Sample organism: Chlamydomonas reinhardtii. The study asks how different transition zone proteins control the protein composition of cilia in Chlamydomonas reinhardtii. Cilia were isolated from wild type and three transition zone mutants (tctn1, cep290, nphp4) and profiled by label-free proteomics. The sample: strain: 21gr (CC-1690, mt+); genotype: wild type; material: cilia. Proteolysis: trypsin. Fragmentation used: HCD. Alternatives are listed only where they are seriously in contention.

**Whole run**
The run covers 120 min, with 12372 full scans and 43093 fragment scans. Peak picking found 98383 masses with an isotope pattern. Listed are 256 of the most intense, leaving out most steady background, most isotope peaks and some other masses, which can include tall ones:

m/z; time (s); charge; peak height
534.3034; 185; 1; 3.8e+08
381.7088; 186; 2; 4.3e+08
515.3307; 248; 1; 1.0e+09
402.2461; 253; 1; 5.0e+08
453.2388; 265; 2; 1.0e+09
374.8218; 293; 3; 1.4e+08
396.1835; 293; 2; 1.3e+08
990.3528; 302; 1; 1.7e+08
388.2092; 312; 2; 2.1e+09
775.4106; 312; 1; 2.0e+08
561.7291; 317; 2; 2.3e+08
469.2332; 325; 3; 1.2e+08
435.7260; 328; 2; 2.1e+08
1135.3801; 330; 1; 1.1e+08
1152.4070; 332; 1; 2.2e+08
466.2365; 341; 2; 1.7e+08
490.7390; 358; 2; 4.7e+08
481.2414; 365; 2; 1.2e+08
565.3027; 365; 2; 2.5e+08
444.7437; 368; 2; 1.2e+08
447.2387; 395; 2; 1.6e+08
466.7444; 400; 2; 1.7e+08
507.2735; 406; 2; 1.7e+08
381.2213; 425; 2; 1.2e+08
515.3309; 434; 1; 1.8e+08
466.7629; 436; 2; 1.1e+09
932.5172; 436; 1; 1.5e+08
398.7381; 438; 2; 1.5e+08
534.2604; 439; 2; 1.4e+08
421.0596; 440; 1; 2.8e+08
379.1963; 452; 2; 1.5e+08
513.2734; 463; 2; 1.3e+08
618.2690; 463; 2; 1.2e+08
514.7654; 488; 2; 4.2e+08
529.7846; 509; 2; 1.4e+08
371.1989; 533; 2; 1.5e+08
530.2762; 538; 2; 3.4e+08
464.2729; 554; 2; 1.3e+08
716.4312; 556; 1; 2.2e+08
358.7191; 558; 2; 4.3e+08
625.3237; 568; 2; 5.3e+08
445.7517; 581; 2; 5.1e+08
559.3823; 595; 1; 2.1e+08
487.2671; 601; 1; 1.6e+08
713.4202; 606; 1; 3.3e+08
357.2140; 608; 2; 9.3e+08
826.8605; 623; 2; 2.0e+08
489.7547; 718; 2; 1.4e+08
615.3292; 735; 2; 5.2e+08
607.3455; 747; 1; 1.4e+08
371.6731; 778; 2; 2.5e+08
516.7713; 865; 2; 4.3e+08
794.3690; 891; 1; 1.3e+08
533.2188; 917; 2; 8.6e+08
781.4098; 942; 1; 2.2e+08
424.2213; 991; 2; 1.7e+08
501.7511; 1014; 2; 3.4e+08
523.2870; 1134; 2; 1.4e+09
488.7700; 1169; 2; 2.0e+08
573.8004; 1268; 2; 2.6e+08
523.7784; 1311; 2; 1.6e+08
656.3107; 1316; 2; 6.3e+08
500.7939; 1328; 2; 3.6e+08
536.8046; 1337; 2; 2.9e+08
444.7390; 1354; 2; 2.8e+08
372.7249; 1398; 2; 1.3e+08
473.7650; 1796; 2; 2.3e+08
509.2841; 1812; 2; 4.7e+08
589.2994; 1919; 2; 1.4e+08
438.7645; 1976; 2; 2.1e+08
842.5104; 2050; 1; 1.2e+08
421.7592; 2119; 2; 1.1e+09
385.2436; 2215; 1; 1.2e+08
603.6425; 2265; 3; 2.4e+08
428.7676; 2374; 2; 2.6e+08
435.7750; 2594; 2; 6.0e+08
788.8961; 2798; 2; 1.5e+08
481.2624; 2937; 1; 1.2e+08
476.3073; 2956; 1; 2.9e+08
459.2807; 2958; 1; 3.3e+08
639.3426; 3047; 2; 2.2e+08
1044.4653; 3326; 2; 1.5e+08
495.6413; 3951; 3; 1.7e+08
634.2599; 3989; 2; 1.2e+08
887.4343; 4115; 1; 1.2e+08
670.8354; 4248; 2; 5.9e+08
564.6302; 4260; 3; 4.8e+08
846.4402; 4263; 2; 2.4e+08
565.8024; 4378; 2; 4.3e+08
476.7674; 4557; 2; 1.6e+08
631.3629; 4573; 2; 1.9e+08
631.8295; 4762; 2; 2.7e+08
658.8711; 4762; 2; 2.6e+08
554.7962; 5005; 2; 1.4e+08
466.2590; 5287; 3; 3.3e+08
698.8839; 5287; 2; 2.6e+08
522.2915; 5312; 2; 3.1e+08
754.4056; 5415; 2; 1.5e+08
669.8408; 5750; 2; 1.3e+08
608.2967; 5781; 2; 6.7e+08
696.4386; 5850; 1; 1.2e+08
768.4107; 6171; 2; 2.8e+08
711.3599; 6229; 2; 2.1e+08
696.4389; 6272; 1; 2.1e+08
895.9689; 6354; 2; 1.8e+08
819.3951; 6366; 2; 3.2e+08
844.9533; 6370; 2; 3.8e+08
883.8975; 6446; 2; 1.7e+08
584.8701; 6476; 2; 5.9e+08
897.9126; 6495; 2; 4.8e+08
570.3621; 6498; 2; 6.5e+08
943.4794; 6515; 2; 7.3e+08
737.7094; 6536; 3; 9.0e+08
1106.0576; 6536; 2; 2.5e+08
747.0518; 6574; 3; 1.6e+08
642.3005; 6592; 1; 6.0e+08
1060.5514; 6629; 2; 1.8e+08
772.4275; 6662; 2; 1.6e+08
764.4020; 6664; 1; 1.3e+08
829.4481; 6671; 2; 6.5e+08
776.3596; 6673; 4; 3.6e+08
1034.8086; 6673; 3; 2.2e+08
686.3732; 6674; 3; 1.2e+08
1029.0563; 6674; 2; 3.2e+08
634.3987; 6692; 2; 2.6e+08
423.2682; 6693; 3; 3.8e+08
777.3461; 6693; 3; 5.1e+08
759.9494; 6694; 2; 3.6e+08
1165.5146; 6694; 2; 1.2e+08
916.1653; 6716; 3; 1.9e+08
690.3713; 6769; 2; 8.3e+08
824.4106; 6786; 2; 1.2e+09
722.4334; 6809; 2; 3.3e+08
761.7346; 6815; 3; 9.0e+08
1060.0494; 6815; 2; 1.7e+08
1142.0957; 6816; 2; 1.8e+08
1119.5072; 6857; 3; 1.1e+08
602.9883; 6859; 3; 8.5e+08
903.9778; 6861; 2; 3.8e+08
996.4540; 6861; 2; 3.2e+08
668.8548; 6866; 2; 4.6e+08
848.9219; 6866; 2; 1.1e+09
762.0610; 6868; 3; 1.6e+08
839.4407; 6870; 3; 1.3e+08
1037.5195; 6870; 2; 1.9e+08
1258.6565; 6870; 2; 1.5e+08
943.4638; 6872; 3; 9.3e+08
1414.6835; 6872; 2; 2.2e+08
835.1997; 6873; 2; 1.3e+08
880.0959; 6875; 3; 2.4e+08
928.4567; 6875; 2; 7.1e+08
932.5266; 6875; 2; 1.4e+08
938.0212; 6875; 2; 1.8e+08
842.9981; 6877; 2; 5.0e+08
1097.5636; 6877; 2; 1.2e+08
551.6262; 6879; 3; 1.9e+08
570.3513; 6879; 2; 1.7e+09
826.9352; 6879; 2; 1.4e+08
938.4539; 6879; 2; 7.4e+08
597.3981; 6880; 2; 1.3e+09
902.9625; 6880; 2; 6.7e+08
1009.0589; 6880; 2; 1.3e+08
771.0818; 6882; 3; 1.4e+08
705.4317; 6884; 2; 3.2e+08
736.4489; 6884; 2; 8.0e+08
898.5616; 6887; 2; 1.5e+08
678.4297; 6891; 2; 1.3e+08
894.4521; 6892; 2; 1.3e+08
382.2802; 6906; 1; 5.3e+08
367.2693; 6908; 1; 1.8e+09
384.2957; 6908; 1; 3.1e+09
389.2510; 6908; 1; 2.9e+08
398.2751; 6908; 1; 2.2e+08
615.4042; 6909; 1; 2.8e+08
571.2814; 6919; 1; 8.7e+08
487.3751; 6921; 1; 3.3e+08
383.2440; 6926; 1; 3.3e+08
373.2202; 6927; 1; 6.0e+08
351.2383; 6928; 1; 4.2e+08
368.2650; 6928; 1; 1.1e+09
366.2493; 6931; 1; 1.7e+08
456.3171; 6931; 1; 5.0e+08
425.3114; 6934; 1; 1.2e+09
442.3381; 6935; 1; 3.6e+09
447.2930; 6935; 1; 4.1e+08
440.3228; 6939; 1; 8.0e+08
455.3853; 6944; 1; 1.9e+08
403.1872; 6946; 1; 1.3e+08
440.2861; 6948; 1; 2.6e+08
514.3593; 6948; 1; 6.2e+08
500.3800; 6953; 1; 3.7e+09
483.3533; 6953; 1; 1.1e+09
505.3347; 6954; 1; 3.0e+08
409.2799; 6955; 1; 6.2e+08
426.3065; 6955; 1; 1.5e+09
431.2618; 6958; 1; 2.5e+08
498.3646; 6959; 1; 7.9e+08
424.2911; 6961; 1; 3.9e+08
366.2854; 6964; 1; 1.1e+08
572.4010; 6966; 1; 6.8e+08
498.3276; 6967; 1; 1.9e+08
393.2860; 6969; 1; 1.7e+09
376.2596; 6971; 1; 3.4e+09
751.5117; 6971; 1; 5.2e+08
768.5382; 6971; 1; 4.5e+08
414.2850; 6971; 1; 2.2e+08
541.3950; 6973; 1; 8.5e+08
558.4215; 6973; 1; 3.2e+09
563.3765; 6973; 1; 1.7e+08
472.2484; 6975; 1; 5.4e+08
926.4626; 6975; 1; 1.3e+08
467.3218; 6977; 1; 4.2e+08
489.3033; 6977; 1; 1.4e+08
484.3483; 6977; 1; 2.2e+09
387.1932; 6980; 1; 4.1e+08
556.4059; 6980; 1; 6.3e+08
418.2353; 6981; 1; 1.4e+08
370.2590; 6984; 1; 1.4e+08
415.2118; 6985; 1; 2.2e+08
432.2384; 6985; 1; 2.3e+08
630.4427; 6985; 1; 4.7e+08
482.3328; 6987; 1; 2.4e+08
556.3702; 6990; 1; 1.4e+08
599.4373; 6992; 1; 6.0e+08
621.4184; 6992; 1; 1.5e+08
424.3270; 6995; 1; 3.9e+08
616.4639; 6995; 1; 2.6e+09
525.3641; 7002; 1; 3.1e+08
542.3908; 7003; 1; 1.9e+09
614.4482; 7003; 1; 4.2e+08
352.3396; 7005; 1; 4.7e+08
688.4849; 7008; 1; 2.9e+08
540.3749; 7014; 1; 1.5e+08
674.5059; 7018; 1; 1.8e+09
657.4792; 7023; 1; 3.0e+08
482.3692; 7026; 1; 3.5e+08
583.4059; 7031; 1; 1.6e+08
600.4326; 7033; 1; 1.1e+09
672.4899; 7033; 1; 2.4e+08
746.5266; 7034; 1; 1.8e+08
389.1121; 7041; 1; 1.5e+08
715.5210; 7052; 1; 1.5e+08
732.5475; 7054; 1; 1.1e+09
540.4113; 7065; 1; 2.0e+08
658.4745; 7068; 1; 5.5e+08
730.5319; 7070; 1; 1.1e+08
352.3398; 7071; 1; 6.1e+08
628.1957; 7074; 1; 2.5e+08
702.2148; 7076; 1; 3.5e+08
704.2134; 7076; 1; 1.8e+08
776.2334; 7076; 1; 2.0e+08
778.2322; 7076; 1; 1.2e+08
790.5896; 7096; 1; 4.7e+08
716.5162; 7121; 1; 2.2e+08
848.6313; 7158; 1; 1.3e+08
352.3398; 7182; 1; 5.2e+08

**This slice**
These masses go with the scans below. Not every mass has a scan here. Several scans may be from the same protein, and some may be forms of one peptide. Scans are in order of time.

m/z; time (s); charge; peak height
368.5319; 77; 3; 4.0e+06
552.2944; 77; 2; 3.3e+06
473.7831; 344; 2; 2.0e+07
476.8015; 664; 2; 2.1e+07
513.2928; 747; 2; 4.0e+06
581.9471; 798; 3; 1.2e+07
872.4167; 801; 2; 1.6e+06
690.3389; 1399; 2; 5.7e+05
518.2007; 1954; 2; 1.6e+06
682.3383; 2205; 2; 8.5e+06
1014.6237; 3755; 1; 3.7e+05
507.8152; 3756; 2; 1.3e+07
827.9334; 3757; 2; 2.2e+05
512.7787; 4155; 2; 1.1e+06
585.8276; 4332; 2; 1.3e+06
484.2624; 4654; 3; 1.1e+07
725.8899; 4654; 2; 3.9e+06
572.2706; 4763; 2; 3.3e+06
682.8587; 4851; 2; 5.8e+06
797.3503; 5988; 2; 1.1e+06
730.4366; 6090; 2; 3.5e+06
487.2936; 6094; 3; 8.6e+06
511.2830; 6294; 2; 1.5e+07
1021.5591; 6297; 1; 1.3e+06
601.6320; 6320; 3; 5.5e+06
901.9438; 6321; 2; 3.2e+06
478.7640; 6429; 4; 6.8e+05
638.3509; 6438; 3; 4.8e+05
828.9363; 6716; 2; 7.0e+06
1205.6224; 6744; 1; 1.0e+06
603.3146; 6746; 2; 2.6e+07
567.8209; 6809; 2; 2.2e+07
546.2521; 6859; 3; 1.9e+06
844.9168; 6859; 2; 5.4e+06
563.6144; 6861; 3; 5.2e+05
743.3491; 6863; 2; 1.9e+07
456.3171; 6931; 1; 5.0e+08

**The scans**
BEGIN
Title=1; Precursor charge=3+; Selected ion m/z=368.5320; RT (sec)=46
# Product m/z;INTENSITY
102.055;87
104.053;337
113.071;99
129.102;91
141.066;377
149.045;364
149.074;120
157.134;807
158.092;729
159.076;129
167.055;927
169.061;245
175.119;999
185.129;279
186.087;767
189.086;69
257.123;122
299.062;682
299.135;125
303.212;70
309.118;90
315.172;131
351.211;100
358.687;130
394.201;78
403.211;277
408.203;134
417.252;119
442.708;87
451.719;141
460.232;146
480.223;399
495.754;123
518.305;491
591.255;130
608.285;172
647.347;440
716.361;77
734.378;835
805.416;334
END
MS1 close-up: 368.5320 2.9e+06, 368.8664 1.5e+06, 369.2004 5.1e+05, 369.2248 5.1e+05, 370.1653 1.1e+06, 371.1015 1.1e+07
Proposed peptide: LANASETNKR (very high)
From: Dynein gamma chain, flagellar outer arm (ODA2, Q39575)
Ions assigned: 175.119 is y1; 303.212 is y2; 417.252 is y3; 518.305 is y4; 647.347 is y5; 734.378 is y6; 805.416 is y7; 403.211 is y7^2+; 460.232 is y8^2+; 495.754 is y9^2+; 185.129 is b2; 158.092 is y1-NH3; 315.172 is y5-H2O^2+; 716.361 is y6-H2O; 358.687 is y6-H2O^2+; 451.719 is y8-NH3^2+; 157.134 is a2; 141.066 is int(AS-H2O); 159.076 is int(AS); 186.087 is int(AN); 257.123 is int(ANA); 102.055 is imm(E)

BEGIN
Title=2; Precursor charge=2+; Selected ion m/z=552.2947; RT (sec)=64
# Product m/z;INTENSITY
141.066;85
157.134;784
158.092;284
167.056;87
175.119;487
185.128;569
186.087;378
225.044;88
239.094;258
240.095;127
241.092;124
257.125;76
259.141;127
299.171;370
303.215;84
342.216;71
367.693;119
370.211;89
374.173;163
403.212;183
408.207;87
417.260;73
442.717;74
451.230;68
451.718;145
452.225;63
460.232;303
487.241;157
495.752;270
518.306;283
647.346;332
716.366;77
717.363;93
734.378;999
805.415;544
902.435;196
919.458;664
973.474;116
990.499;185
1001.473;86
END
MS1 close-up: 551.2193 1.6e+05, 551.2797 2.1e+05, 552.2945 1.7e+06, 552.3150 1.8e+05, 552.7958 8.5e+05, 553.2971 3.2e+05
Same neutral mass as scan 1, at another charge and at about the same time. Recurring here: that scan's y3, y4, y5, y6, y7, y7^2+, y8^2+ and y9^2+.
Proposed peptide: LANASETNKR (very high)
From: Dynein gamma chain, flagellar outer arm (ODA2, Q39575)
Ions assigned: 175.119 is y1; 303.215 is y2; 417.260 is y3; 518.306 is y4; 647.346 is y5; 734.378 is y6; 367.693 is y6^2+; 805.415 is y7; 403.212 is y7^2+; 919.458 is y8; 460.232 is y8^2+; 990.499 is y9; 495.752 is y9^2+; 185.128 is b2; 299.171 is b3; 370.211 is b4; 158.092 is y1-NH3; 716.366 is y6-H2O; 902.435 is y8-NH3; 451.230 is y8-H2O^2+; 451.718 is y8-NH3^2+; 973.474 is y9-NH3; 487.241 is y9-NH3^2+; 157.134 is a2; 342.216 is a4; 186.087 is int(AN); 257.125 is int(ANA)

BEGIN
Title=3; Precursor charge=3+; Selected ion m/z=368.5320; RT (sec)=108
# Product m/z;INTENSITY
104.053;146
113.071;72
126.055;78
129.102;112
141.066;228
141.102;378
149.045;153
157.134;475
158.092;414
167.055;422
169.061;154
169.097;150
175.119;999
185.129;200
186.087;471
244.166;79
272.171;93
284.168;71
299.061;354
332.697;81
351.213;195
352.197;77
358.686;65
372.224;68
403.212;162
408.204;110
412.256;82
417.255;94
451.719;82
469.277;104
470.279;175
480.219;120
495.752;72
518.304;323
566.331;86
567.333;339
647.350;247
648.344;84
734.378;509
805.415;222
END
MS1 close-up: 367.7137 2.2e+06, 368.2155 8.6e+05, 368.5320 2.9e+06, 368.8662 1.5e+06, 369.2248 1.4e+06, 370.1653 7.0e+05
Same precursor as scan 1. Shared peaks include scan 1's y1, y3, y4, y5, y6, y7, y7^2+ and y9^2+.
Proposed peptide: LANASETNKR (very high)
From: Dynein gamma chain, flagellar outer arm (ODA2, Q39575)
Ions assigned: 175.119 is y1; 417.255 is y3; 518.304 is y4; 647.350 is y5; 734.378 is y6; 805.415 is y7; 403.212 is y7^2+; 495.752 is y9^2+; 185.129 is b2; 158.092 is y1-NH3; 358.686 is y6-H2O^2+; 451.719 is y8-NH3^2+; 352.197 is b4-H2O; 157.134 is a2; 186.087 is int(AN)

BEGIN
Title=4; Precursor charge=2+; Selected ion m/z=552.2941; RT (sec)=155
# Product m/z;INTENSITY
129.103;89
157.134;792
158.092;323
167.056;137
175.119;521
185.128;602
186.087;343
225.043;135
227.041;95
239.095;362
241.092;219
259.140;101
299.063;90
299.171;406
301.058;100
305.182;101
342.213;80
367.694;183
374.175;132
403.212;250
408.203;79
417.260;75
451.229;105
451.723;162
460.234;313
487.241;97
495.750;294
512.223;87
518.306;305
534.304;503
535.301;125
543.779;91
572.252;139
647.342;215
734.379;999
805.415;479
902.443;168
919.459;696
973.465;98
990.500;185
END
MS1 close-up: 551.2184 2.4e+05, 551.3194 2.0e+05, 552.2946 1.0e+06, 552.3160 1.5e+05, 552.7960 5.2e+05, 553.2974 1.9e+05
The same neutral mass as scan 1, in a different charge state, but 2 min later. Recurring here: that scan's y3, y4, y5, y6, y7, y7^2+, y8^2+ and y9^2+.
Proposed peptide: LANASETNKR (very high)
From: Dynein gamma chain, flagellar outer arm (ODA2, Q39575)
Ions assigned: 175.119 is y1; 417.260 is y3; 518.306 is y4; 647.342 is y5; 734.379 is y6; 367.694 is y6^2+; 805.415 is y7; 403.212 is y7^2+; 919.459 is y8; 460.234 is y8^2+; 990.500 is y9; 495.750 is y9^2+; 185.128 is b2; 299.171 is b3; 158.092 is y1-NH3; 902.443 is y8-NH3; 451.229 is y8-H2O^2+; 451.723 is y8-NH3^2+; 973.465 is y9-NH3; 487.241 is y9-NH3^2+; 157.134 is a2; 543.779 is prec-NH3^2+; 186.087 is int(AN)

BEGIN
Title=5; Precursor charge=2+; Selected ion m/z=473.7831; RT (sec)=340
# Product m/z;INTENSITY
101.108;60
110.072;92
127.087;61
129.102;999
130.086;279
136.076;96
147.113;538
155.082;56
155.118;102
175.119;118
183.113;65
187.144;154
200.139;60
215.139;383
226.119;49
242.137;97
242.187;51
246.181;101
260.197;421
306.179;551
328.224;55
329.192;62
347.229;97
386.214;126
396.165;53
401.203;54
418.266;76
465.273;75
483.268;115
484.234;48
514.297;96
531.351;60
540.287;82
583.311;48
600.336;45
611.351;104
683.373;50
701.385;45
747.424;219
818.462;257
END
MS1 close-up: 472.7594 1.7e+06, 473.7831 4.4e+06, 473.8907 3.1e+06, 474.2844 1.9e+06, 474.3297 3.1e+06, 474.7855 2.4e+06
Proposed peptide: KASEIATVK (very high)
From: Dynein gamma chain, flagellar outer arm (ODA2, Q39575)
Ions assigned: 147.113 is y1; 246.181 is y2; 347.229 is y3; 418.266 is y4; 531.351 is y5; 747.424 is y7; 818.462 is y8; 200.139 is b2; 600.336 is b6; 701.385 is b7; 129.102 is y1-H2O; 130.086 is y1-NH3; 183.113 is b2-NH3; 583.311 is b6-NH3; 683.373 is b7-H2O; 101.108 is a1; 465.273 is prec-NH3^2+; 401.203 is int(ASEI)

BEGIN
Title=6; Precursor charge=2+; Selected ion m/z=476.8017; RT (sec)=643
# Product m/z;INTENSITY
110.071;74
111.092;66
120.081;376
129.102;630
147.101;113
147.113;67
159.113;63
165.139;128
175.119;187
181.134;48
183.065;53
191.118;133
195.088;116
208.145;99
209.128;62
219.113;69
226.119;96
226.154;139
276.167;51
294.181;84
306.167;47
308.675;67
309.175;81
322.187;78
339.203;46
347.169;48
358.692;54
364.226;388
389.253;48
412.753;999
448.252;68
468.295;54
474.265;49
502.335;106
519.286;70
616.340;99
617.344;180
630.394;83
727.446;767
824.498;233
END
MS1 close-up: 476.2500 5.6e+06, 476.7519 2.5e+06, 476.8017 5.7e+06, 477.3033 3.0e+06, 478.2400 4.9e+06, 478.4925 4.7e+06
Proposed peptide: KPPQIITR (very high)
From: Dynein gamma chain, flagellar outer arm (ODA2, Q39575)
Ions assigned: 175.119 is y1; 276.167 is y2; 389.253 is y3; 502.335 is y4; 630.394 is y5; 727.446 is y6; 364.226 is y6^2+; 824.498 is y7; 412.753 is y7^2+; 226.154 is b2; 208.145 is b2-H2O; 209.128 is b2-NH3; 226.119 is int(PQ); 339.203 is int(PQI)

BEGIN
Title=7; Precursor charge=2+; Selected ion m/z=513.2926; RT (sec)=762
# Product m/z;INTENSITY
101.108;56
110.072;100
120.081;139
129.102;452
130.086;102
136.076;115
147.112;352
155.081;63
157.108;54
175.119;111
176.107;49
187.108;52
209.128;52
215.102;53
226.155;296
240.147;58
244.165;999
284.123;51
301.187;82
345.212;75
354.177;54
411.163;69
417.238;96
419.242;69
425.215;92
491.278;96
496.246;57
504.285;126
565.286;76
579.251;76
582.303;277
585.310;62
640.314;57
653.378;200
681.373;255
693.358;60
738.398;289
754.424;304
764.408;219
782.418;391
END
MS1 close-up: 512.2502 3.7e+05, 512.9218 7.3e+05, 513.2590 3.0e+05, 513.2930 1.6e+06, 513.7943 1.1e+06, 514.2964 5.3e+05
Proposed peptide: RYVYVTPK (very high)
From: Dynein gamma chain, flagellar outer arm (ODA2, Q39575)
Ions assigned: 147.112 is y1; 244.165 is y2; 345.212 is y3; 419.242 is b3; 582.303 is b4; 681.373 is b5; 782.418 is b6; 129.102 is y1-H2O; 130.086 is y1-NH3; 226.155 is y2-H2O; 764.408 is b6-H2O; 653.378 is a5; 754.424 is a6; 504.285 is prec-H2O^2+; 101.108 is imm(K); 136.076 is imm(Y)

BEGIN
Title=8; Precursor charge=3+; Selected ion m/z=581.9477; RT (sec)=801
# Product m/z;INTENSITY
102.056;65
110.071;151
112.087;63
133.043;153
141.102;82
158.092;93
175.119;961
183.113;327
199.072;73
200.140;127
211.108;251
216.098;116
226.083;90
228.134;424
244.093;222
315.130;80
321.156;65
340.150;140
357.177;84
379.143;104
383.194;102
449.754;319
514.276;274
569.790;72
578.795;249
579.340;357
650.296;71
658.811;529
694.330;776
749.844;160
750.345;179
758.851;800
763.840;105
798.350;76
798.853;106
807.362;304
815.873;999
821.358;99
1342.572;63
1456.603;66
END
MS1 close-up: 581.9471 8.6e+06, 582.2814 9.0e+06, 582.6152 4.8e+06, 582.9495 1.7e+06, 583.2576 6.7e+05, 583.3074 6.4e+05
Proposed peptide: INEAC[+57.0215]EEYRPVAHR (very high)
From: Dynein gamma chain, flagellar outer arm (ODA2, Q39575)
Ions assigned: 175.119 is y1; 579.340 is y5; 449.754 is y7^2+; 514.276 is y8^2+; 578.795 is y9^2+; 658.811 is y10^2+; 694.330 is y11^2+; 758.851 is y12^2+; 815.873 is y13^2+; 228.134 is b2; 357.177 is b3; 158.092 is y1-NH3; 569.790 is y9-H2O^2+; 650.296 is y10-NH3^2+; 749.844 is y12-H2O^2+; 750.345 is y12-NH3^2+; 807.362 is y13-NH3^2+; 211.108 is b2-NH3; 340.150 is b3-NH3; 200.140 is a2; 216.098 is int(NE-CO); 226.083 is int(NE-H2O); 244.093 is int(NE); 315.130 is int(NEA); 102.056 is imm(E); 110.071 is imm(H); 112.087 is imm(R-NH3); 133.043 is imm(C(cam))

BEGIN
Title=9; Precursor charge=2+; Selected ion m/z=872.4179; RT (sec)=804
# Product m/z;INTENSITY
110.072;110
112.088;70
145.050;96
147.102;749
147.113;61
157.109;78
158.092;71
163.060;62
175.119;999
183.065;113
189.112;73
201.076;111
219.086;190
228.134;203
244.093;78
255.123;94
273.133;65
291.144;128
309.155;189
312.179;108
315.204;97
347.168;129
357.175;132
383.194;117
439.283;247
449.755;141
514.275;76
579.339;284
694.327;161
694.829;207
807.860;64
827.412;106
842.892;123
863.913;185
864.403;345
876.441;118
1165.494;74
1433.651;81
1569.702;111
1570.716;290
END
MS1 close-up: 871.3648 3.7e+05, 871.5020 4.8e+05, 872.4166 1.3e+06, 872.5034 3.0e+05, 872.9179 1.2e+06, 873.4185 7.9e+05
The same neutral mass as scan 8, at another charge and at about the same time. The peaks in common include scan 8's b2, b3, y1, y5, y7^2+, y8^2+ and y11^2+.
Proposed peptide: INEAC[+57.0215]EEYRPVAHR (very high)
From: Dynein gamma chain, flagellar outer arm (ODA2, Q39575)
Ions assigned: 175.119 is y1; 312.179 is y2; 579.339 is y5; 449.755 is y7^2+; 514.275 is y8^2+; 694.327 is y11^2+; 228.134 is b2; 357.175 is b3; 1165.494 is b9; 1569.702 is b13; 157.109 is y1-H2O; 158.092 is y1-NH3; 863.913 is prec-NH3^2+; 110.072 is imm(H); 112.088 is imm(R-NH3); 694.829 is y11^2+ isotope

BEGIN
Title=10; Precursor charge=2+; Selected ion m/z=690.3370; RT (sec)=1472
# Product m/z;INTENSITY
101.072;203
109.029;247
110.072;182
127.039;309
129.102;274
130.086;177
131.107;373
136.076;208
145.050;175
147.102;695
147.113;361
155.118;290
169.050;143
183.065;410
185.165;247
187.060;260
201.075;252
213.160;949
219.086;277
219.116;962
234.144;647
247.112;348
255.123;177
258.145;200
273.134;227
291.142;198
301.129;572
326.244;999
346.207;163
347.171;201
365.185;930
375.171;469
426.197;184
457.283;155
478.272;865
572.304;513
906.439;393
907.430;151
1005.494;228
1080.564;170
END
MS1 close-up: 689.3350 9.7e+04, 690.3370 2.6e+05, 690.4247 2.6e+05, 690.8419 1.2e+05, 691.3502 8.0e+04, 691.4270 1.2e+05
Proposed peptide: M[+15.9949]VQVGNYPEAQK (very high)
From: Dynein gamma chain, flagellar outer arm (ODA2, Q39575)
Ions assigned: 147.113 is y1; 346.207 is y3; 572.304 is y5; 906.439 is y8; 1005.494 is y9; 247.112 is b2; 375.171 is b3; 129.102 is y1-H2O; 130.086 is y1-NH3; 258.145 is y2-NH3; 219.116 is a2; 347.171 is a3; 426.197 is int(PEAQ); 101.072 is imm(Q); 136.076 is imm(Y)

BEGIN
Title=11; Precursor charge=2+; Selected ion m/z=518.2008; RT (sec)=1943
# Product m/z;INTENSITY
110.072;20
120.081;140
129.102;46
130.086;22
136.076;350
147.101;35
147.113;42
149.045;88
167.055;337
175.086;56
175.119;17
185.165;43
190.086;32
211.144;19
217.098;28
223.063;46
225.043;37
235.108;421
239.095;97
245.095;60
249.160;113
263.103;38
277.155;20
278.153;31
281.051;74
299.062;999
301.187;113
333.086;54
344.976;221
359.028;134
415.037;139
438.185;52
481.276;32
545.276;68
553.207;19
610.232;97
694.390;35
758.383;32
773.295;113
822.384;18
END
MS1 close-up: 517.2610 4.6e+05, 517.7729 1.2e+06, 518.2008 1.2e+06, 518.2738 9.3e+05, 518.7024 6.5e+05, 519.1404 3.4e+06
Proposed peptide: DFYGDC[+57.0215]MK (very high)
From: Dynein gamma chain, flagellar outer arm (ODA2, Q39575)
Ions assigned: 147.113 is y1; 278.153 is y2; 438.185 is y3; 553.207 is y4; 610.232 is y5; 773.295 is y6; 263.103 is b2; 129.102 is y1-H2O; 130.086 is y1-NH3; 245.095 is b2-H2O; 235.108 is a2; 333.086 is int(GDC[+57.0215]); 120.081 is imm(F); 136.076 is imm(Y)

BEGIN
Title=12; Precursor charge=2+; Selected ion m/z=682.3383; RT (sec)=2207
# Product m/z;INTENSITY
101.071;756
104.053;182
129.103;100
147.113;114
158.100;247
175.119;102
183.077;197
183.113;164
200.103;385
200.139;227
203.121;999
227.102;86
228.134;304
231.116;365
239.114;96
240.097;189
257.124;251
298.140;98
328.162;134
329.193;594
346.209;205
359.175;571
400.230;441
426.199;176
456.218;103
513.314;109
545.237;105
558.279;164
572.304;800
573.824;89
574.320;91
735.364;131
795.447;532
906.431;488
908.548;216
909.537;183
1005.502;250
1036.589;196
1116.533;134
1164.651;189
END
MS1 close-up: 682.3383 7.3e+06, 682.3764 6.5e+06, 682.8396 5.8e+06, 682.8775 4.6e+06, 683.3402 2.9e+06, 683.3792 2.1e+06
Against scan 10, the neutral mass is about 16.00 Da lighter. The peaks in common include that scan's y1, y3, y5, y8 and y9. Shifted by that mass: that scan's b2 to 231.116, b3 to 359.175.
Proposed peptide: MVQVGNYPEAQK (very high)
From: Dynein gamma chain, flagellar outer arm (ODA2, Q39575)
Ions assigned: 147.113 is y1; 346.209 is y3; 572.304 is y5; 735.364 is y6; 906.431 is y8; 1005.502 is y9; 231.116 is b2; 359.175 is b3; 129.103 is y1-H2O; 1116.533 is y10-NH3; 558.279 is y10-H2O^2+; 203.121 is a2; 200.139 is int(VQ-CO); 227.102 is int(PE); 228.134 is int(VQ); 298.140 is int(PEA); 426.199 is int(PEAQ); 101.071 is imm(Q); 104.053 is imm(M)
Probable co-eluting peptide: AQQQLNPALAPGR/2 at m/z 682.38, with 175.119 is y1; 200.103 is b2; 328.162 is b3; 329.193 is y3; 400.230 is y4; 456.218 is b4; 513.314 is y5; 795.447 is y8; 1036.589 is y10; 1164.651 is y11

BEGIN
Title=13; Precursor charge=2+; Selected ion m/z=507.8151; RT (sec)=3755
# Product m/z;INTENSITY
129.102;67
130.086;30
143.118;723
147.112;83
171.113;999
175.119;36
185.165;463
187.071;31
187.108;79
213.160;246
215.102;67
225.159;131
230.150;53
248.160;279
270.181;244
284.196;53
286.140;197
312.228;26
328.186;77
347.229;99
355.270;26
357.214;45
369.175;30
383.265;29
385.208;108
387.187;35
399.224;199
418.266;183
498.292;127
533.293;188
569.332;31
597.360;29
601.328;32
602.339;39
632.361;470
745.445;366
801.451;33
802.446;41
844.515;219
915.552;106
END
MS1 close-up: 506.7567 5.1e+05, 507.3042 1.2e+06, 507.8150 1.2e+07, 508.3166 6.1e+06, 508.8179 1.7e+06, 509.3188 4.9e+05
Proposed peptide: VAVIVDAVTK (very high)
From: Dynein gamma chain, flagellar outer arm (ODA2, Q39575)
Ions assigned: 147.112 is y1; 248.160 is y2; 347.229 is y3; 418.266 is y4; 533.293 is y5; 632.361 is y6; 745.445 is y7; 844.515 is y8; 915.552 is y9; 171.113 is b2; 270.181 is b3; 383.265 is b4; 597.360 is b6; 129.102 is y1-H2O; 130.086 is y1-NH3; 230.150 is y2-H2O; 143.118 is a2; 355.270 is a4; 185.165 is int(VI-CO); 187.071 is int(DA); 187.108 is int(VD-CO); 213.160 is int(VI); 215.102 is int(VD); 284.196 is int(AVI); 286.140 is int(VDA); 312.228 is int(VIV); 328.186 is int(IVD); 385.208 is int(VDAV); 387.187 is int(DAVT); 399.224 is int(IVDA)

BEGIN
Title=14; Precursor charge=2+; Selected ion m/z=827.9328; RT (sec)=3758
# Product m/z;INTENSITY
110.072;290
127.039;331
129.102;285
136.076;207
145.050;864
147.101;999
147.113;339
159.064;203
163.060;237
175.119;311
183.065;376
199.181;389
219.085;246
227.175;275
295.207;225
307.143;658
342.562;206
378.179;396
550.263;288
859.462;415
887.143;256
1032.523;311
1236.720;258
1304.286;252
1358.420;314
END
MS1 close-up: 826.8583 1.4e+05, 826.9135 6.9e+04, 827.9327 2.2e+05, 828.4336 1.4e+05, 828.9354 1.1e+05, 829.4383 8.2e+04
Proposed peptide: LLMGHAHVFVTAAC[+57.0215]K (very high)
From: Dynein gamma chain, flagellar outer arm (ODA2, Q39575)
Ions assigned: 147.113 is y1; 307.143 is y2; 378.179 is y3; 550.263 is y5; 1032.523 is y9; 227.175 is b2; 859.462 is b8; 129.102 is y1-H2O; 199.181 is a2; 110.072 is imm(H)

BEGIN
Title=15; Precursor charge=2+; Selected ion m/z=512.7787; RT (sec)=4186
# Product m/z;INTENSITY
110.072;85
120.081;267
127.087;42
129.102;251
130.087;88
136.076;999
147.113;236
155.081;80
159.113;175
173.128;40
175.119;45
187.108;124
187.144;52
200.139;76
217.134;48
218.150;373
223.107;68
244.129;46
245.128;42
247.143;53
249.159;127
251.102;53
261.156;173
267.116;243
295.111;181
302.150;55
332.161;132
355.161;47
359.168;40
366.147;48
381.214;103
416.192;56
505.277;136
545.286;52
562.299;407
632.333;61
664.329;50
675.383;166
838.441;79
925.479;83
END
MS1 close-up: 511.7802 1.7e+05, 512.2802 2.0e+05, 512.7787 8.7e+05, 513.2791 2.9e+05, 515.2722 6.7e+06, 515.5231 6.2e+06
Proposed peptide: VSYLGPFNK (very high)
From: Dynein gamma chain, flagellar outer arm (ODA2, Q39575)
Ions assigned: 147.113 is y1; 261.156 is y2; 505.277 is y4; 562.299 is y5; 675.383 is y6; 838.441 is y7; 925.479 is y8; 187.108 is b2; 129.102 is y1-H2O; 130.087 is y1-NH3; 244.129 is y2-NH3; 332.161 is b3-H2O; 159.113 is a2; 127.087 is int(GP-CO); 155.081 is int(GP); 217.134 is int(PF-CO); 223.107 is int(SY-CO); 245.128 is int(PF); 251.102 is int(SY); 302.150 is int(GPF); 416.192 is int(GPFN); 120.081 is imm(F); 136.076 is imm(Y)

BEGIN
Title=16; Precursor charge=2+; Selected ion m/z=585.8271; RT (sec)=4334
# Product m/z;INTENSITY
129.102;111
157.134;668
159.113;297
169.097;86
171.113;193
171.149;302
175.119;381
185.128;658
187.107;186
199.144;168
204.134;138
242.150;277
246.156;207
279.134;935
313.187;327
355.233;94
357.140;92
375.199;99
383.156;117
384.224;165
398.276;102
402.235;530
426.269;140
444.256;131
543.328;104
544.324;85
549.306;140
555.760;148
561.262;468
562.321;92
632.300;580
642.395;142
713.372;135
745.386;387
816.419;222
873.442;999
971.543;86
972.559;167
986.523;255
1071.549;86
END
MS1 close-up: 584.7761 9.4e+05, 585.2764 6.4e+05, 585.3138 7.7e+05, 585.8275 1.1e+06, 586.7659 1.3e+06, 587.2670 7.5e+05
Proposed peptide: ALIGALAGEEAR (very high)
From: Dynein gamma chain, flagellar outer arm (ODA2, Q39575)
Ions assigned: 175.119 is y1; 246.156 is y2; 375.199 is y3; 561.262 is y5; 632.300 is y6; 745.386 is y7; 816.419 is y8; 873.442 is y9; 986.523 is y10; 185.128 is b2; 355.233 is b4; 426.269 is b5; 157.134 is a2; 398.276 is a5; 171.113 is int(IG); 242.150 is int(IGA); 313.187 is int(GALA)

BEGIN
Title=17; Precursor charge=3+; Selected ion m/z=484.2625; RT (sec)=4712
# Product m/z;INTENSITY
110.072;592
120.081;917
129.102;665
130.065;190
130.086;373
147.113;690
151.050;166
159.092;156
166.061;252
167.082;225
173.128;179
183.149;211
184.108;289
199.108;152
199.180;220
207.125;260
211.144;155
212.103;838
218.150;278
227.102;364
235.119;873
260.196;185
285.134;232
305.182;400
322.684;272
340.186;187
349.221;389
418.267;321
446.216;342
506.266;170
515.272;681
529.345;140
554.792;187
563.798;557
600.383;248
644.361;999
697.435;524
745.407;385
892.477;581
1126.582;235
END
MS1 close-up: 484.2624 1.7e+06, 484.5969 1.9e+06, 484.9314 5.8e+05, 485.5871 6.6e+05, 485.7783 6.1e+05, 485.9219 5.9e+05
Proposed peptide: LPNPHFTPELSAK (very high)
From: Dynein gamma chain, flagellar outer arm (ODA2, Q39575)
Ions assigned: 147.113 is y1; 218.150 is y2; 305.182 is y3; 418.267 is y4; 644.361 is y6; 322.684 is y6^2+; 745.407 is y7; 892.477 is y8; 515.272 is y9^2+; 1126.582 is y10; 563.798 is y10^2+; 211.144 is b2; 129.102 is y1-H2O; 130.086 is y1-NH3; 506.266 is y9-H2O^2+; 554.792 is y10-H2O^2+; 183.149 is a2; 184.108 is int(PN-CO); 199.108 is int(TP); 207.125 is int(PH-CO); 212.103 is int(PN); 227.102 is int(PE); 235.119 is int(PH); 285.134 is int(HF); 340.186 is int(PEL); 446.216 is int(PNPH); 110.072 is imm(H); 120.081 is imm(F)

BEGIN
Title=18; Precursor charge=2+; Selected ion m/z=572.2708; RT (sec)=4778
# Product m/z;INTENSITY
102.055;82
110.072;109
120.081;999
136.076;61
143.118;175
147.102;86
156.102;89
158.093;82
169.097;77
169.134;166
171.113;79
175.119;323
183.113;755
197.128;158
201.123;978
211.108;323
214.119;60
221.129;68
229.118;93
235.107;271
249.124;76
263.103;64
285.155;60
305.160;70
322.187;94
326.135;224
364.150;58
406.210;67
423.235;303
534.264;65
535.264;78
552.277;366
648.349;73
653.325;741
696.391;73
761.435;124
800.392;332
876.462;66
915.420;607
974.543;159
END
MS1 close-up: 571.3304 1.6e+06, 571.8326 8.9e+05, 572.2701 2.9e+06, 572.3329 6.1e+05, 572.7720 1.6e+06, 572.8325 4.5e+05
Proposed peptide: EVDFTETFR (very high)
From: Dynein gamma chain, flagellar outer arm (ODA2, Q39575)
Ions assigned: 175.119 is y1; 322.187 is y2; 423.235 is y3; 552.277 is y4; 653.325 is y5; 800.392 is y6; 915.420 is y7; 229.118 is b2; 158.093 is y1-NH3; 305.160 is y2-NH3; 406.210 is y3-NH3; 534.264 is y4-H2O; 211.108 is b2-H2O; 326.135 is b3-H2O; 102.055 is a1; 201.123 is a2; 221.129 is int(FT-CO); 235.107 is int(DF-CO); 249.124 is int(FT); 263.103 is int(DF); 364.150 is int(DFT); 120.081 is imm(F)

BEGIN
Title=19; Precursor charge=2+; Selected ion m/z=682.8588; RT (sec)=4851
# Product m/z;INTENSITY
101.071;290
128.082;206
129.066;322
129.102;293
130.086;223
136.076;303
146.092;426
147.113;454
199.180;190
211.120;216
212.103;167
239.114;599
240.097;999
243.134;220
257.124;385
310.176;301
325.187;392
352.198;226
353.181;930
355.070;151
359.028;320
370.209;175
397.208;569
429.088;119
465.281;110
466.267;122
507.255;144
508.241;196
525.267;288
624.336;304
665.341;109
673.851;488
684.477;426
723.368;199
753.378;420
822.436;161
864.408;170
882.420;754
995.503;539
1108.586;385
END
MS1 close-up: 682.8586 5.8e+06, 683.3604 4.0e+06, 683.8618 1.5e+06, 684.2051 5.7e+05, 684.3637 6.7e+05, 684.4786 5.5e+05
Proposed peptide: QQLLEEVQSYK (very high)
From: Dynein gamma chain, flagellar outer arm (ODA2, Q39575)
Ions assigned: 147.113 is y1; 310.176 is y2; 397.208 is y3; 525.267 is y4; 624.336 is y5; 753.378 is y6; 882.420 is y7; 995.503 is y8; 1108.586 is y9; 257.124 is b2; 370.209 is b3; 129.102 is y1-H2O; 130.086 is y1-NH3; 507.255 is y4-H2O; 508.241 is y4-NH3; 864.408 is y7-H2O; 239.114 is b2-H2O; 240.097 is b2-NH3; 352.198 is b3-H2O; 353.181 is b3-NH3; 465.281 is b4-H2O; 466.267 is b4-NH3; 723.368 is b6-H2O; 822.436 is b7-H2O; 101.071 is a1; 673.851 is prec-H2O^2+; 243.134 is int(LE); 136.076 is imm(Y)

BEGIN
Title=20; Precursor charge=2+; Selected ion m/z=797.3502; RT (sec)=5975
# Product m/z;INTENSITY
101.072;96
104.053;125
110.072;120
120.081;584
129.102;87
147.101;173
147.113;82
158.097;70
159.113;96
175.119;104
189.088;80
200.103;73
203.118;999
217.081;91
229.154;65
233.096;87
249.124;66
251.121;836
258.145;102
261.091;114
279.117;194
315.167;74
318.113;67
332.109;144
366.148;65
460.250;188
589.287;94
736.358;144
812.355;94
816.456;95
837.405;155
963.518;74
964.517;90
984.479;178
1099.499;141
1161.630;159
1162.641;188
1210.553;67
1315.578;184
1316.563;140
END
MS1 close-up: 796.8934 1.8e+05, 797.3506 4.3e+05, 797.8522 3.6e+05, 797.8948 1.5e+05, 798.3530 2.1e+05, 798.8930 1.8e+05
Proposed peptide: FMSEDFTFENAQK (very high)
From: Dynein gamma chain, flagellar outer arm (ODA2, Q39575)
Ions assigned: 147.113 is y1; 460.250 is y4; 589.287 is y5; 736.358 is y6; 837.405 is y7; 984.479 is y8; 1099.499 is y9; 1315.578 is y11; 279.117 is b2; 366.148 is b3; 129.102 is y1-H2O; 258.145 is y2-NH3; 1210.553 is y10-H2O; 251.121 is a2; 189.088 is int(SE-CO); 200.103 is int(AQ); 217.081 is int(SE); 249.124 is int(FT); 332.109 is int(SED); 101.072 is imm(Q); 104.053 is imm(M); 120.081 is imm(F)

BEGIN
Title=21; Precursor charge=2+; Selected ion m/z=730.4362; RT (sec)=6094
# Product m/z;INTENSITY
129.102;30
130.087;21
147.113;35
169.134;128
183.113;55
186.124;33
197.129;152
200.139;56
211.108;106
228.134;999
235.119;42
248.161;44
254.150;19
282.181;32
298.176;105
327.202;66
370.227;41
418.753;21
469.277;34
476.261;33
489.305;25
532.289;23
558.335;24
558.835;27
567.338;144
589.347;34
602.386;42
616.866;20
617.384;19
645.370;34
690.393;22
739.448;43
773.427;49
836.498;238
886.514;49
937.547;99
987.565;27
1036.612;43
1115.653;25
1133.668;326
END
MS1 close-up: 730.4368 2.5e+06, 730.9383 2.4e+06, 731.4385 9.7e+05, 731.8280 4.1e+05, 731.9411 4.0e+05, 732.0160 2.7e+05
Proposed peptide: LNVPVTPHLQITK (very high)
From: Dynein gamma chain, flagellar outer arm (ODA2, Q39575)
Ions assigned: 147.113 is y1; 248.161 is y2; 489.305 is y4; 602.386 is y5; 739.448 is y6; 370.227 is y6^2+; 836.498 is y7; 418.753 is y7^2+; 937.547 is y8; 469.277 is y8^2+; 1036.612 is y9; 1133.668 is y10; 567.338 is y10^2+; 616.866 is y11^2+; 228.134 is b2; 327.202 is b3; 129.102 is y1-H2O; 130.087 is y1-NH3; 1115.653 is y10-H2O; 558.335 is y10-H2O^2+; 211.108 is b2-NH3; 200.139 is a2; 169.134 is int(VP-CO); 197.129 is int(VP); 235.119 is int(PH); 298.176 is int(PVT); 476.261 is int(PHLQ); 532.289 is int(PVTPH); 589.347 is int(PHLQI); 645.370 is int(PVTPHL); 690.393 is int(PHLQIT); 558.835 is y10-H2O^2+ isotope

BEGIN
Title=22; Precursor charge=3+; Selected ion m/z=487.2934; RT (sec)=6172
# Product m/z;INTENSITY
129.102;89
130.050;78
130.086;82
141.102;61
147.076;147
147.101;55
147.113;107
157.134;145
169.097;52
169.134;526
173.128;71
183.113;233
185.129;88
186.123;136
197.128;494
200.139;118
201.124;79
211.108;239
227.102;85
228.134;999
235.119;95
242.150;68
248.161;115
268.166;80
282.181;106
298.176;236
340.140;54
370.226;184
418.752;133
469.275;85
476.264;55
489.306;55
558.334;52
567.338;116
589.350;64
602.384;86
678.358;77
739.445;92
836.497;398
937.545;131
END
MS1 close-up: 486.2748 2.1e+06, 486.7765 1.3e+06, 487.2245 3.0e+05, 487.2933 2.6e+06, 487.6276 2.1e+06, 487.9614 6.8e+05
The same neutral mass as scan 21, in a different charge state. Shared peaks include scan 21's y5, y6, y6^2+, y7, y7^2+, y8, y8^2+ and y10^2+.
Proposed peptide: LNVPVTPHLQITK (very high)
From: Dynein gamma chain, flagellar outer arm (ODA2, Q39575)
Ions assigned: 147.113 is y1; 248.161 is y2; 489.306 is y4; 602.384 is y5; 739.445 is y6; 370.226 is y6^2+; 836.497 is y7; 418.752 is y7^2+; 937.545 is y8; 469.275 is y8^2+; 567.338 is y10^2+; 228.134 is b2; 129.102 is y1-H2O; 130.086 is y1-NH3; 558.334 is y10-H2O^2+; 211.108 is b2-NH3; 200.139 is a2; 169.134 is int(VP-CO); 173.128 is int(VT-CO); 183.113 is int(VT-H2O); 197.128 is int(VP); 201.124 is int(VT); 235.119 is int(PH); 242.150 is int(LQ); 298.176 is int(PVT); 476.264 is int(PHLQ)

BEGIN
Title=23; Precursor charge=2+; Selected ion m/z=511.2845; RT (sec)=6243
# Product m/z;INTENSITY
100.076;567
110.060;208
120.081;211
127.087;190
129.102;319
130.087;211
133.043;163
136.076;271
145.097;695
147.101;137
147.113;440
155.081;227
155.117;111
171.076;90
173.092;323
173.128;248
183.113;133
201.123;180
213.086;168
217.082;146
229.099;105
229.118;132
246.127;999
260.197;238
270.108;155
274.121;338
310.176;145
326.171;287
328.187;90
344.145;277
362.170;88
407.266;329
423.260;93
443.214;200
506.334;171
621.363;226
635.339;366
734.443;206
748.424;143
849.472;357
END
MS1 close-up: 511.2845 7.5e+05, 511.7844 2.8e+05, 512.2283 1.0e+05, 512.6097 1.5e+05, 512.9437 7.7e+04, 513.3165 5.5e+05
Proposed peptide: ATDLDVFLK (very high)
From: Dynein gamma chain, flagellar outer arm (ODA2, Q39575)
Ions assigned: 147.113 is y1; 260.197 is y2; 407.266 is y3; 506.334 is y4; 621.363 is y5; 734.443 is y6; 849.472 is y7; 173.092 is b2; 129.102 is y1-H2O; 130.087 is y1-NH3; 155.081 is b2-H2O; 270.108 is b3-H2O; 145.097 is a2; 328.187 is int(LDV); 344.145 is int(DLD); 362.170 is int(DVF); 443.214 is int(DLDV); 120.081 is imm(F)

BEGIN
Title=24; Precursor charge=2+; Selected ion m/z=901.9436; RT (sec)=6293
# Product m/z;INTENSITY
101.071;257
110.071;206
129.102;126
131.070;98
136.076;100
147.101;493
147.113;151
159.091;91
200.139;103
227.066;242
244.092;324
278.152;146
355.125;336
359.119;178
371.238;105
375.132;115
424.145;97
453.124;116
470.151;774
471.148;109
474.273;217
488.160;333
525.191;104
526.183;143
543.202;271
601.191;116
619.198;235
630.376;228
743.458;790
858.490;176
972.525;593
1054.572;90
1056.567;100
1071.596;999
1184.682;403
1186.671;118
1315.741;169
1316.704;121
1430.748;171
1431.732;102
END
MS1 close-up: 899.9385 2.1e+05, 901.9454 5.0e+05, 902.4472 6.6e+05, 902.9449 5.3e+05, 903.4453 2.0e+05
Proposed peptide: EDQDMIVNDIRPVMK (very high)
From: Dynein gamma chain, flagellar outer arm (ODA2, Q39575)
Ions assigned: 147.113 is y1; 278.152 is y2; 474.273 is y4; 630.376 is y5; 743.458 is y6; 858.490 is y7; 972.525 is y8; 1071.596 is y9; 1184.682 is y10; 1430.748 is y12; 488.160 is b4; 619.198 is b5; 129.102 is y1-H2O; 1054.572 is y9-NH3; 227.066 is b2-H2O; 355.125 is b3-H2O; 470.151 is b4-H2O; 601.191 is b5-H2O; 244.092 is int(DQ); 359.119 is int(DQD); 375.132 is int(QDM); 101.071 is imm(Q)

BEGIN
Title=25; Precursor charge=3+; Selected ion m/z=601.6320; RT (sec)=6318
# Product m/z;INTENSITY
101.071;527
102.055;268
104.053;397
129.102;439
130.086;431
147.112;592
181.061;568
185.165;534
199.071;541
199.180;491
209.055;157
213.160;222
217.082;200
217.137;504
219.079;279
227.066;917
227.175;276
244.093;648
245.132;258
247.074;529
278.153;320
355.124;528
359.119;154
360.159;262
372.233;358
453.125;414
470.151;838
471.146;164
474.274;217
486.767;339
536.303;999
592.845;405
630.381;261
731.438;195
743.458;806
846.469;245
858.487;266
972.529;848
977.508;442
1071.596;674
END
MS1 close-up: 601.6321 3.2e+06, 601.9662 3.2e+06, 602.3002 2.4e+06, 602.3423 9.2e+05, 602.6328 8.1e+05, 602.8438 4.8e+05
The same neutral mass as scan 24, at another charge and at about the same time. The peaks in common include scan 24's y1, y2, y4, y5, y6, y7, y8 and y9.
Proposed peptide: EDQDMIVNDIRPVMK (very high)
From: Dynein gamma chain, flagellar outer arm (ODA2, Q39575)
Ions assigned: 147.112 is y1; 278.153 is y2; 474.274 is y4; 630.381 is y5; 743.458 is y6; 372.233 is y6^2+; 858.487 is y7; 972.529 is y8; 486.767 is y8^2+; 1071.596 is y9; 536.303 is y9^2+; 592.845 is y10^2+; 129.102 is y1-H2O; 130.086 is y1-NH3; 227.066 is b2-H2O; 355.124 is b3-H2O; 470.151 is b4-H2O; 102.055 is a1; 217.082 is a2; 185.165 is int(IV-CO); 213.160 is int(IV); 217.137 is int(MI-CO); 219.079 is int(DM-CO); 244.093 is int(DQ); 245.132 is int(MI); 247.074 is int(DM); 359.119 is int(DQD); 360.159 is int(DMI); 101.071 is imm(Q); 104.053 is imm(M)

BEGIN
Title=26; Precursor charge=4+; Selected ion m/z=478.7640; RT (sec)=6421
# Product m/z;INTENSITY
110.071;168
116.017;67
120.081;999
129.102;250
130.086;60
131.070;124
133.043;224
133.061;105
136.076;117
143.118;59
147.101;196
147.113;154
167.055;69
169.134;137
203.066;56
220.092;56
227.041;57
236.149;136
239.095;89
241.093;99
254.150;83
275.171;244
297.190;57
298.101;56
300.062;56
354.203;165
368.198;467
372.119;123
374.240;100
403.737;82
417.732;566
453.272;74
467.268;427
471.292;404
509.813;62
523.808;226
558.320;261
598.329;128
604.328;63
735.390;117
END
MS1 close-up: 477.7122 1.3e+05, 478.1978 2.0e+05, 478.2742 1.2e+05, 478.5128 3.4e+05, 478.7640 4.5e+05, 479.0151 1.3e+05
Proposed peptide: VRDNLHVVLC[+57.0215]FSPVGAK isolated at M+1 (very high)
From: Dynein gamma chain, flagellar outer arm (ODA2, Q39575)
Ions assigned: 147.113 is y1; 275.171 is y3; 374.240 is y4; 471.292 is y5; 236.149 is y5^2+; 558.320 is y6; 598.329 is b5; 735.390 is b6; 368.198 is b6^2+; 417.732 is b7^2+; 467.268 is b8^2+; 523.808 is b9^2+; 129.102 is y1-H2O; 130.086 is y1-NH3; 120.081 is b2-NH3^2+; 254.150 is int(PVG); 110.071 is imm(H); 133.043 is imm(C(cam))

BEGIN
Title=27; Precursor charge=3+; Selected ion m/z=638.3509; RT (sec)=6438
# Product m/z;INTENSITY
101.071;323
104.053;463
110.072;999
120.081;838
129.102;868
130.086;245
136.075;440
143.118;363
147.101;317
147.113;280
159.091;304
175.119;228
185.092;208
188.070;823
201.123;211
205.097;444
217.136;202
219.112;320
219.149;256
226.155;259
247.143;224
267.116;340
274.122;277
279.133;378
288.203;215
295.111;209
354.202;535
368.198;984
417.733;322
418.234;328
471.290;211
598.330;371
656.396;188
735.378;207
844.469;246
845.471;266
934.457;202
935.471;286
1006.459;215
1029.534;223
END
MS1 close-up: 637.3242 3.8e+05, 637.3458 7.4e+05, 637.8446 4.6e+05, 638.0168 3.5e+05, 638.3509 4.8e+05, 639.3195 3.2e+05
Proposed peptide: VRDNLHVVLC[+57.0215]FSPVGAK isolated at M+2 (high)
From: Dynein gamma chain, flagellar outer arm (ODA2, Q39575)
Ions assigned: 147.113 is y1; 471.290 is y5; 598.330 is b5; 368.198 is b6^2+; 417.733 is b7^2+; 129.102 is y1-H2O; 130.086 is y1-NH3; 201.123 is y2-NH3; 110.072 is imm(H); 418.234 is b7^2+ isotope

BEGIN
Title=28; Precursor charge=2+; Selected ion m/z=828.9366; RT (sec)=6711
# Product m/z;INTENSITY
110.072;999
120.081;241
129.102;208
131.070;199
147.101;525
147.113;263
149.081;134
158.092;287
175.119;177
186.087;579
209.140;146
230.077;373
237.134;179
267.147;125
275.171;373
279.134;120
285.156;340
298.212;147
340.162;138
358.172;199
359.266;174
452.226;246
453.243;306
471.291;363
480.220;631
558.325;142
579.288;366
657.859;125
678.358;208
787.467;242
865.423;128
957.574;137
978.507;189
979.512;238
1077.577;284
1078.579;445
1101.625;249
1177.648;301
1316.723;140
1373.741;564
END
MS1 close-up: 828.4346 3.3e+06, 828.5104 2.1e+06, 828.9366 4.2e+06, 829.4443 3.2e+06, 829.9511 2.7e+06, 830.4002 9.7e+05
Proposed peptide: DNLHVVLC[+57.0215]FSPVGAK isolated at M+1 (very high)
From: Dynein gamma chain, flagellar outer arm (ODA2, Q39575)
Ions assigned: 147.113 is y1; 275.171 is y3; 471.291 is y5; 558.325 is y6; 865.423 is y8; 978.507 is y9; 1077.577 is y10; 230.077 is b2; 480.220 is b4; 579.288 is b5; 678.358 is b6; 129.102 is y1-H2O; 452.226 is a4; 209.140 is int(HV-CO); 237.134 is int(HV); 110.072 is imm(H); 120.081 is imm(F); 979.512 is y9 isotope; 1078.579 is y10 isotope

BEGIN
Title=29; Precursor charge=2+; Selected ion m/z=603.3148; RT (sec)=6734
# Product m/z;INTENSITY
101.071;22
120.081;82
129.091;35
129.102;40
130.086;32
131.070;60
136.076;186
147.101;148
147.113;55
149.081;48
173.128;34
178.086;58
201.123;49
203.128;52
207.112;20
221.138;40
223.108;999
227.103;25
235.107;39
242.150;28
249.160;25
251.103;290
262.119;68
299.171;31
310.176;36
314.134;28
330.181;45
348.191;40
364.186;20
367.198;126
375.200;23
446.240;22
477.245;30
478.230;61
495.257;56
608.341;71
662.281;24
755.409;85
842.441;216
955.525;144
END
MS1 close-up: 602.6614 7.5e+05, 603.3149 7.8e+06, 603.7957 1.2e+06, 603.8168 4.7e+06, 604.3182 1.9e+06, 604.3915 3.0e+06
Proposed peptide: SYLSFLQGYK (very high)
From: Dynein gamma chain, flagellar outer arm (ODA2, Q39575)
Ions assigned: 147.113 is y1; 310.176 is y2; 367.198 is y3; 495.257 is y4; 608.341 is y5; 755.409 is y6; 842.441 is y7; 955.525 is y8; 251.103 is b2; 364.186 is b3; 129.102 is y1-H2O; 130.086 is y1-NH3; 477.245 is y4-H2O; 478.230 is y4-NH3; 223.108 is a2; 173.128 is int(LS-CO); 201.123 is int(LS); 207.112 is int(SF-CO); 235.107 is int(SF); 242.150 is int(LQ); 299.171 is int(LQG); 330.181 is int(LSF-H2O); 348.191 is int(LSF); 446.240 is int(FLQG); 101.071 is imm(Q); 120.081 is imm(F); 136.076 is imm(Y)

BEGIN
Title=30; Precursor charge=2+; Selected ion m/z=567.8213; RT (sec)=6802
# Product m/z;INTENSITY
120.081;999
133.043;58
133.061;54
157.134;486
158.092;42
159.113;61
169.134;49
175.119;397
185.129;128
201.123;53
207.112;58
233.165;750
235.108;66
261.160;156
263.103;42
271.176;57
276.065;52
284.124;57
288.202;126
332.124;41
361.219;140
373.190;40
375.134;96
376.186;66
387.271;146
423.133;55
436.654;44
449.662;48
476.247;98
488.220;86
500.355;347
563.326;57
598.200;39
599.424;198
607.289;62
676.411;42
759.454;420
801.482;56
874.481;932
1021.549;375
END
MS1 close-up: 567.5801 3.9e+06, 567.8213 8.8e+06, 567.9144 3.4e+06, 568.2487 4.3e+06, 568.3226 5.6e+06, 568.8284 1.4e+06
Proposed peptide: IFDC[+57.0215]VLVLR (very high)
From: Dynein gamma chain, flagellar outer arm (ODA2, Q39575)
Ions assigned: 175.119 is y1; 288.202 is y2; 387.271 is y3; 500.355 is y4; 599.424 is y5; 759.454 is y6; 874.481 is y7; 1021.549 is y8; 261.160 is b2; 376.186 is b3; 158.092 is y1-NH3; 271.176 is y2-NH3; 233.165 is a2; 235.108 is int(FD-CO); 263.103 is int(FD); 276.065 is int(DC[+57.0215]); 373.190 is int(C[+57.0215]VL); 375.134 is int(DC[+57.0215]V); 423.133 is int(FDC[+57.0215]); 488.220 is int(DC[+57.0215]VL); 120.081 is imm(F); 133.043 is imm(C(cam))

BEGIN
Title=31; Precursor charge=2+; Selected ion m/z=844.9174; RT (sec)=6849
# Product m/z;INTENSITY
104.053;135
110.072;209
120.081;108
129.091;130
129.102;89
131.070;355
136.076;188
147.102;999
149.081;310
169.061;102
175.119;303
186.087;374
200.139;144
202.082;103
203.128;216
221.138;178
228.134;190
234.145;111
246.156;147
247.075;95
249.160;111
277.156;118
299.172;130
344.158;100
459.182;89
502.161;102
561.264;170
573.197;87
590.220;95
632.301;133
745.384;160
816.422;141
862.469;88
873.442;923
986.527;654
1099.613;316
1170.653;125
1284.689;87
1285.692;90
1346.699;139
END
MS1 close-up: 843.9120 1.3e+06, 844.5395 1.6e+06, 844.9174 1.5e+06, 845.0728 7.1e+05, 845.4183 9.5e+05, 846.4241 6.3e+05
Compared with scan 16, this peptide measures about 518.18 Da heavier. The peaks in common include scan 16's y1, y2, y5, y6, y7, y8, y9 and y10.
Proposed peptide: MDSANALIGALAGEEAR (very high)
From: Dynein gamma chain, flagellar outer arm (ODA2, Q39575)
Ions assigned: 175.119 is y1; 246.156 is y2; 561.264 is y5; 632.301 is y6; 745.384 is y7; 816.422 is y8; 873.442 is y9; 986.527 is y10; 1099.613 is y11; 1170.653 is y12; 1284.689 is y13; 247.075 is b2; 590.220 is b6; 502.161 is b5-NH3; 573.197 is b6-NH3; 186.087 is int(AN); 299.172 is int(NAL); 344.158 is int(SANA); 104.053 is imm(M); 1285.692 is y13 isotope

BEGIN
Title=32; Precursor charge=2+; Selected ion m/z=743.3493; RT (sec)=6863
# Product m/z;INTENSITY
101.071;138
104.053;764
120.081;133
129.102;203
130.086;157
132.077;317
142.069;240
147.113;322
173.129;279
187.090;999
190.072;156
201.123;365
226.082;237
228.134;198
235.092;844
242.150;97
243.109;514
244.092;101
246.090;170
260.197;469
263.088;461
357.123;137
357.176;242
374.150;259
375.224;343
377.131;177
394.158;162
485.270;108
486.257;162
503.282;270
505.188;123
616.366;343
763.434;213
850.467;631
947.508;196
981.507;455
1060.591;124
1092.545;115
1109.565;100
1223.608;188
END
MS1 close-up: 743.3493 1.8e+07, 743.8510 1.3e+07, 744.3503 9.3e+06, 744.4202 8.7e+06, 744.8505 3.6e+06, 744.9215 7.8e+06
Proposed peptide: MMNQMSFLQDLK (very high)
From: Dynein gamma chain, flagellar outer arm (ODA2, Q39575)
Ions assigned: 147.113 is y1; 260.197 is y2; 375.224 is y3; 503.282 is y4; 616.366 is y5; 763.434 is y6; 850.467 is y7; 981.507 is y8; 1109.565 is y9; 1223.608 is y10; 263.088 is b2; 377.131 is b3; 505.188 is b4; 129.102 is y1-H2O; 130.086 is y1-NH3; 485.270 is y4-H2O; 486.257 is y4-NH3; 1092.545 is y9-NH3; 235.092 is a2; 242.150 is int(LQ); 243.109 is int(NQ); 244.092 is int(QD); 246.090 is int(MN); 357.176 is int(LQD); 374.150 is int(MNQ); 101.071 is imm(Q); 104.053 is imm(M); 120.081 is imm(F)

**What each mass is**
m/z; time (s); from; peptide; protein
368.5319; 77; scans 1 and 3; LANASETNKR; ODA2
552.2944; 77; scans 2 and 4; LANASETNKR; ODA2
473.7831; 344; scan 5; KASEIATVK; ODA2
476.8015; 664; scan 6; KPPQIITR; ODA2
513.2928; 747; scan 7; RYVYVTPK; ODA2
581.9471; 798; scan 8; INEAC[+57.0215]EEYRPVAHR; ODA2
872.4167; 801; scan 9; INEAC[+57.0215]EEYRPVAHR; ODA2
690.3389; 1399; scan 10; M[+15.9949]VQVGNYPEAQK; ODA2
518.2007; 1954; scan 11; DFYGDC[+57.0215]MK; ODA2
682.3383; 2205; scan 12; MVQVGNYPEAQK; ODA2
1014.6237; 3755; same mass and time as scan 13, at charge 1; VAVIVDAVTK; ODA2
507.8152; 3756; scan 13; VAVIVDAVTK; ODA2
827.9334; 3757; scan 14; LLMGHAHVFVTAAC[+57.0215]K; ODA2
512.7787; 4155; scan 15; VSYLGPFNK; ODA2
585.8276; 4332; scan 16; ALIGALAGEEAR; ODA2
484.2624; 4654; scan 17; LPNPHFTPELSAK; ODA2
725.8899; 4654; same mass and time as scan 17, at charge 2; LPNPHFTPELSAK; ODA2
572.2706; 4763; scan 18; EVDFTETFR; ODA2
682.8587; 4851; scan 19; QQLLEEVQSYK; ODA2
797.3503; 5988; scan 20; FMSEDFTFENAQK; ODA2
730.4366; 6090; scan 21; LNVPVTPHLQITK; ODA2
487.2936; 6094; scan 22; LNVPVTPHLQITK; ODA2
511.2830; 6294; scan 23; ATDLDVFLK; ODA2
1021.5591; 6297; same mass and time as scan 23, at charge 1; ATDLDVFLK; ODA2
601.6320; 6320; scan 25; EDQDMIVNDIRPVMK; ODA2
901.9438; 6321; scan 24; EDQDMIVNDIRPVMK; ODA2
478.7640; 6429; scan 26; VRDNLHVVLC[+57.0215]FSPVGAK isolated at M+1; ODA2
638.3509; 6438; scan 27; VRDNLHVVLC[+57.0215]FSPVGAK isolated at M+2; ODA2
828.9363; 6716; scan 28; DNLHVVLC[+57.0215]FSPVGAK isolated at M+1; ODA2
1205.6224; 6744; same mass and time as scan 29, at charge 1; SYLSFLQGYK; ODA2
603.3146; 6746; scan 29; SYLSFLQGYK; ODA2
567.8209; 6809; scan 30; IFDC[+57.0215]VLVLR; ODA2
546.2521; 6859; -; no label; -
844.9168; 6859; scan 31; MDSANALIGALAGEEAR; ODA2
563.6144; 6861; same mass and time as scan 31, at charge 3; MDSANALIGALAGEEAR; ODA2
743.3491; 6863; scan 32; MMNQMSFLQDLK; ODA2
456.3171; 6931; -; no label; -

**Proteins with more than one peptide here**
- Scans 1, 2, 3, 4, 5, 6, 7, 8, 9, 10, 11, 12, 13, 14, 15, 16, 17, 18, 19, 20, 21, 22, 23, 24, 25, 26, 27, 28, 29, 30, 31 and 32: 24 peptides of Dynein gamma chain, flagellar outer arm (ODA2, Q39575). These scans cover residues 2886-2900, 2921-2937, 2990-3004, 3012-3029, 3101-3119, 3156-3172, 3188-3211, 3230-3242, 3330-3346, 3372-3380, 3390-3410, 3528-3536, 3543-3555, 3589-3599, 3645-3668 and 3758-3766 of its 4485 residues.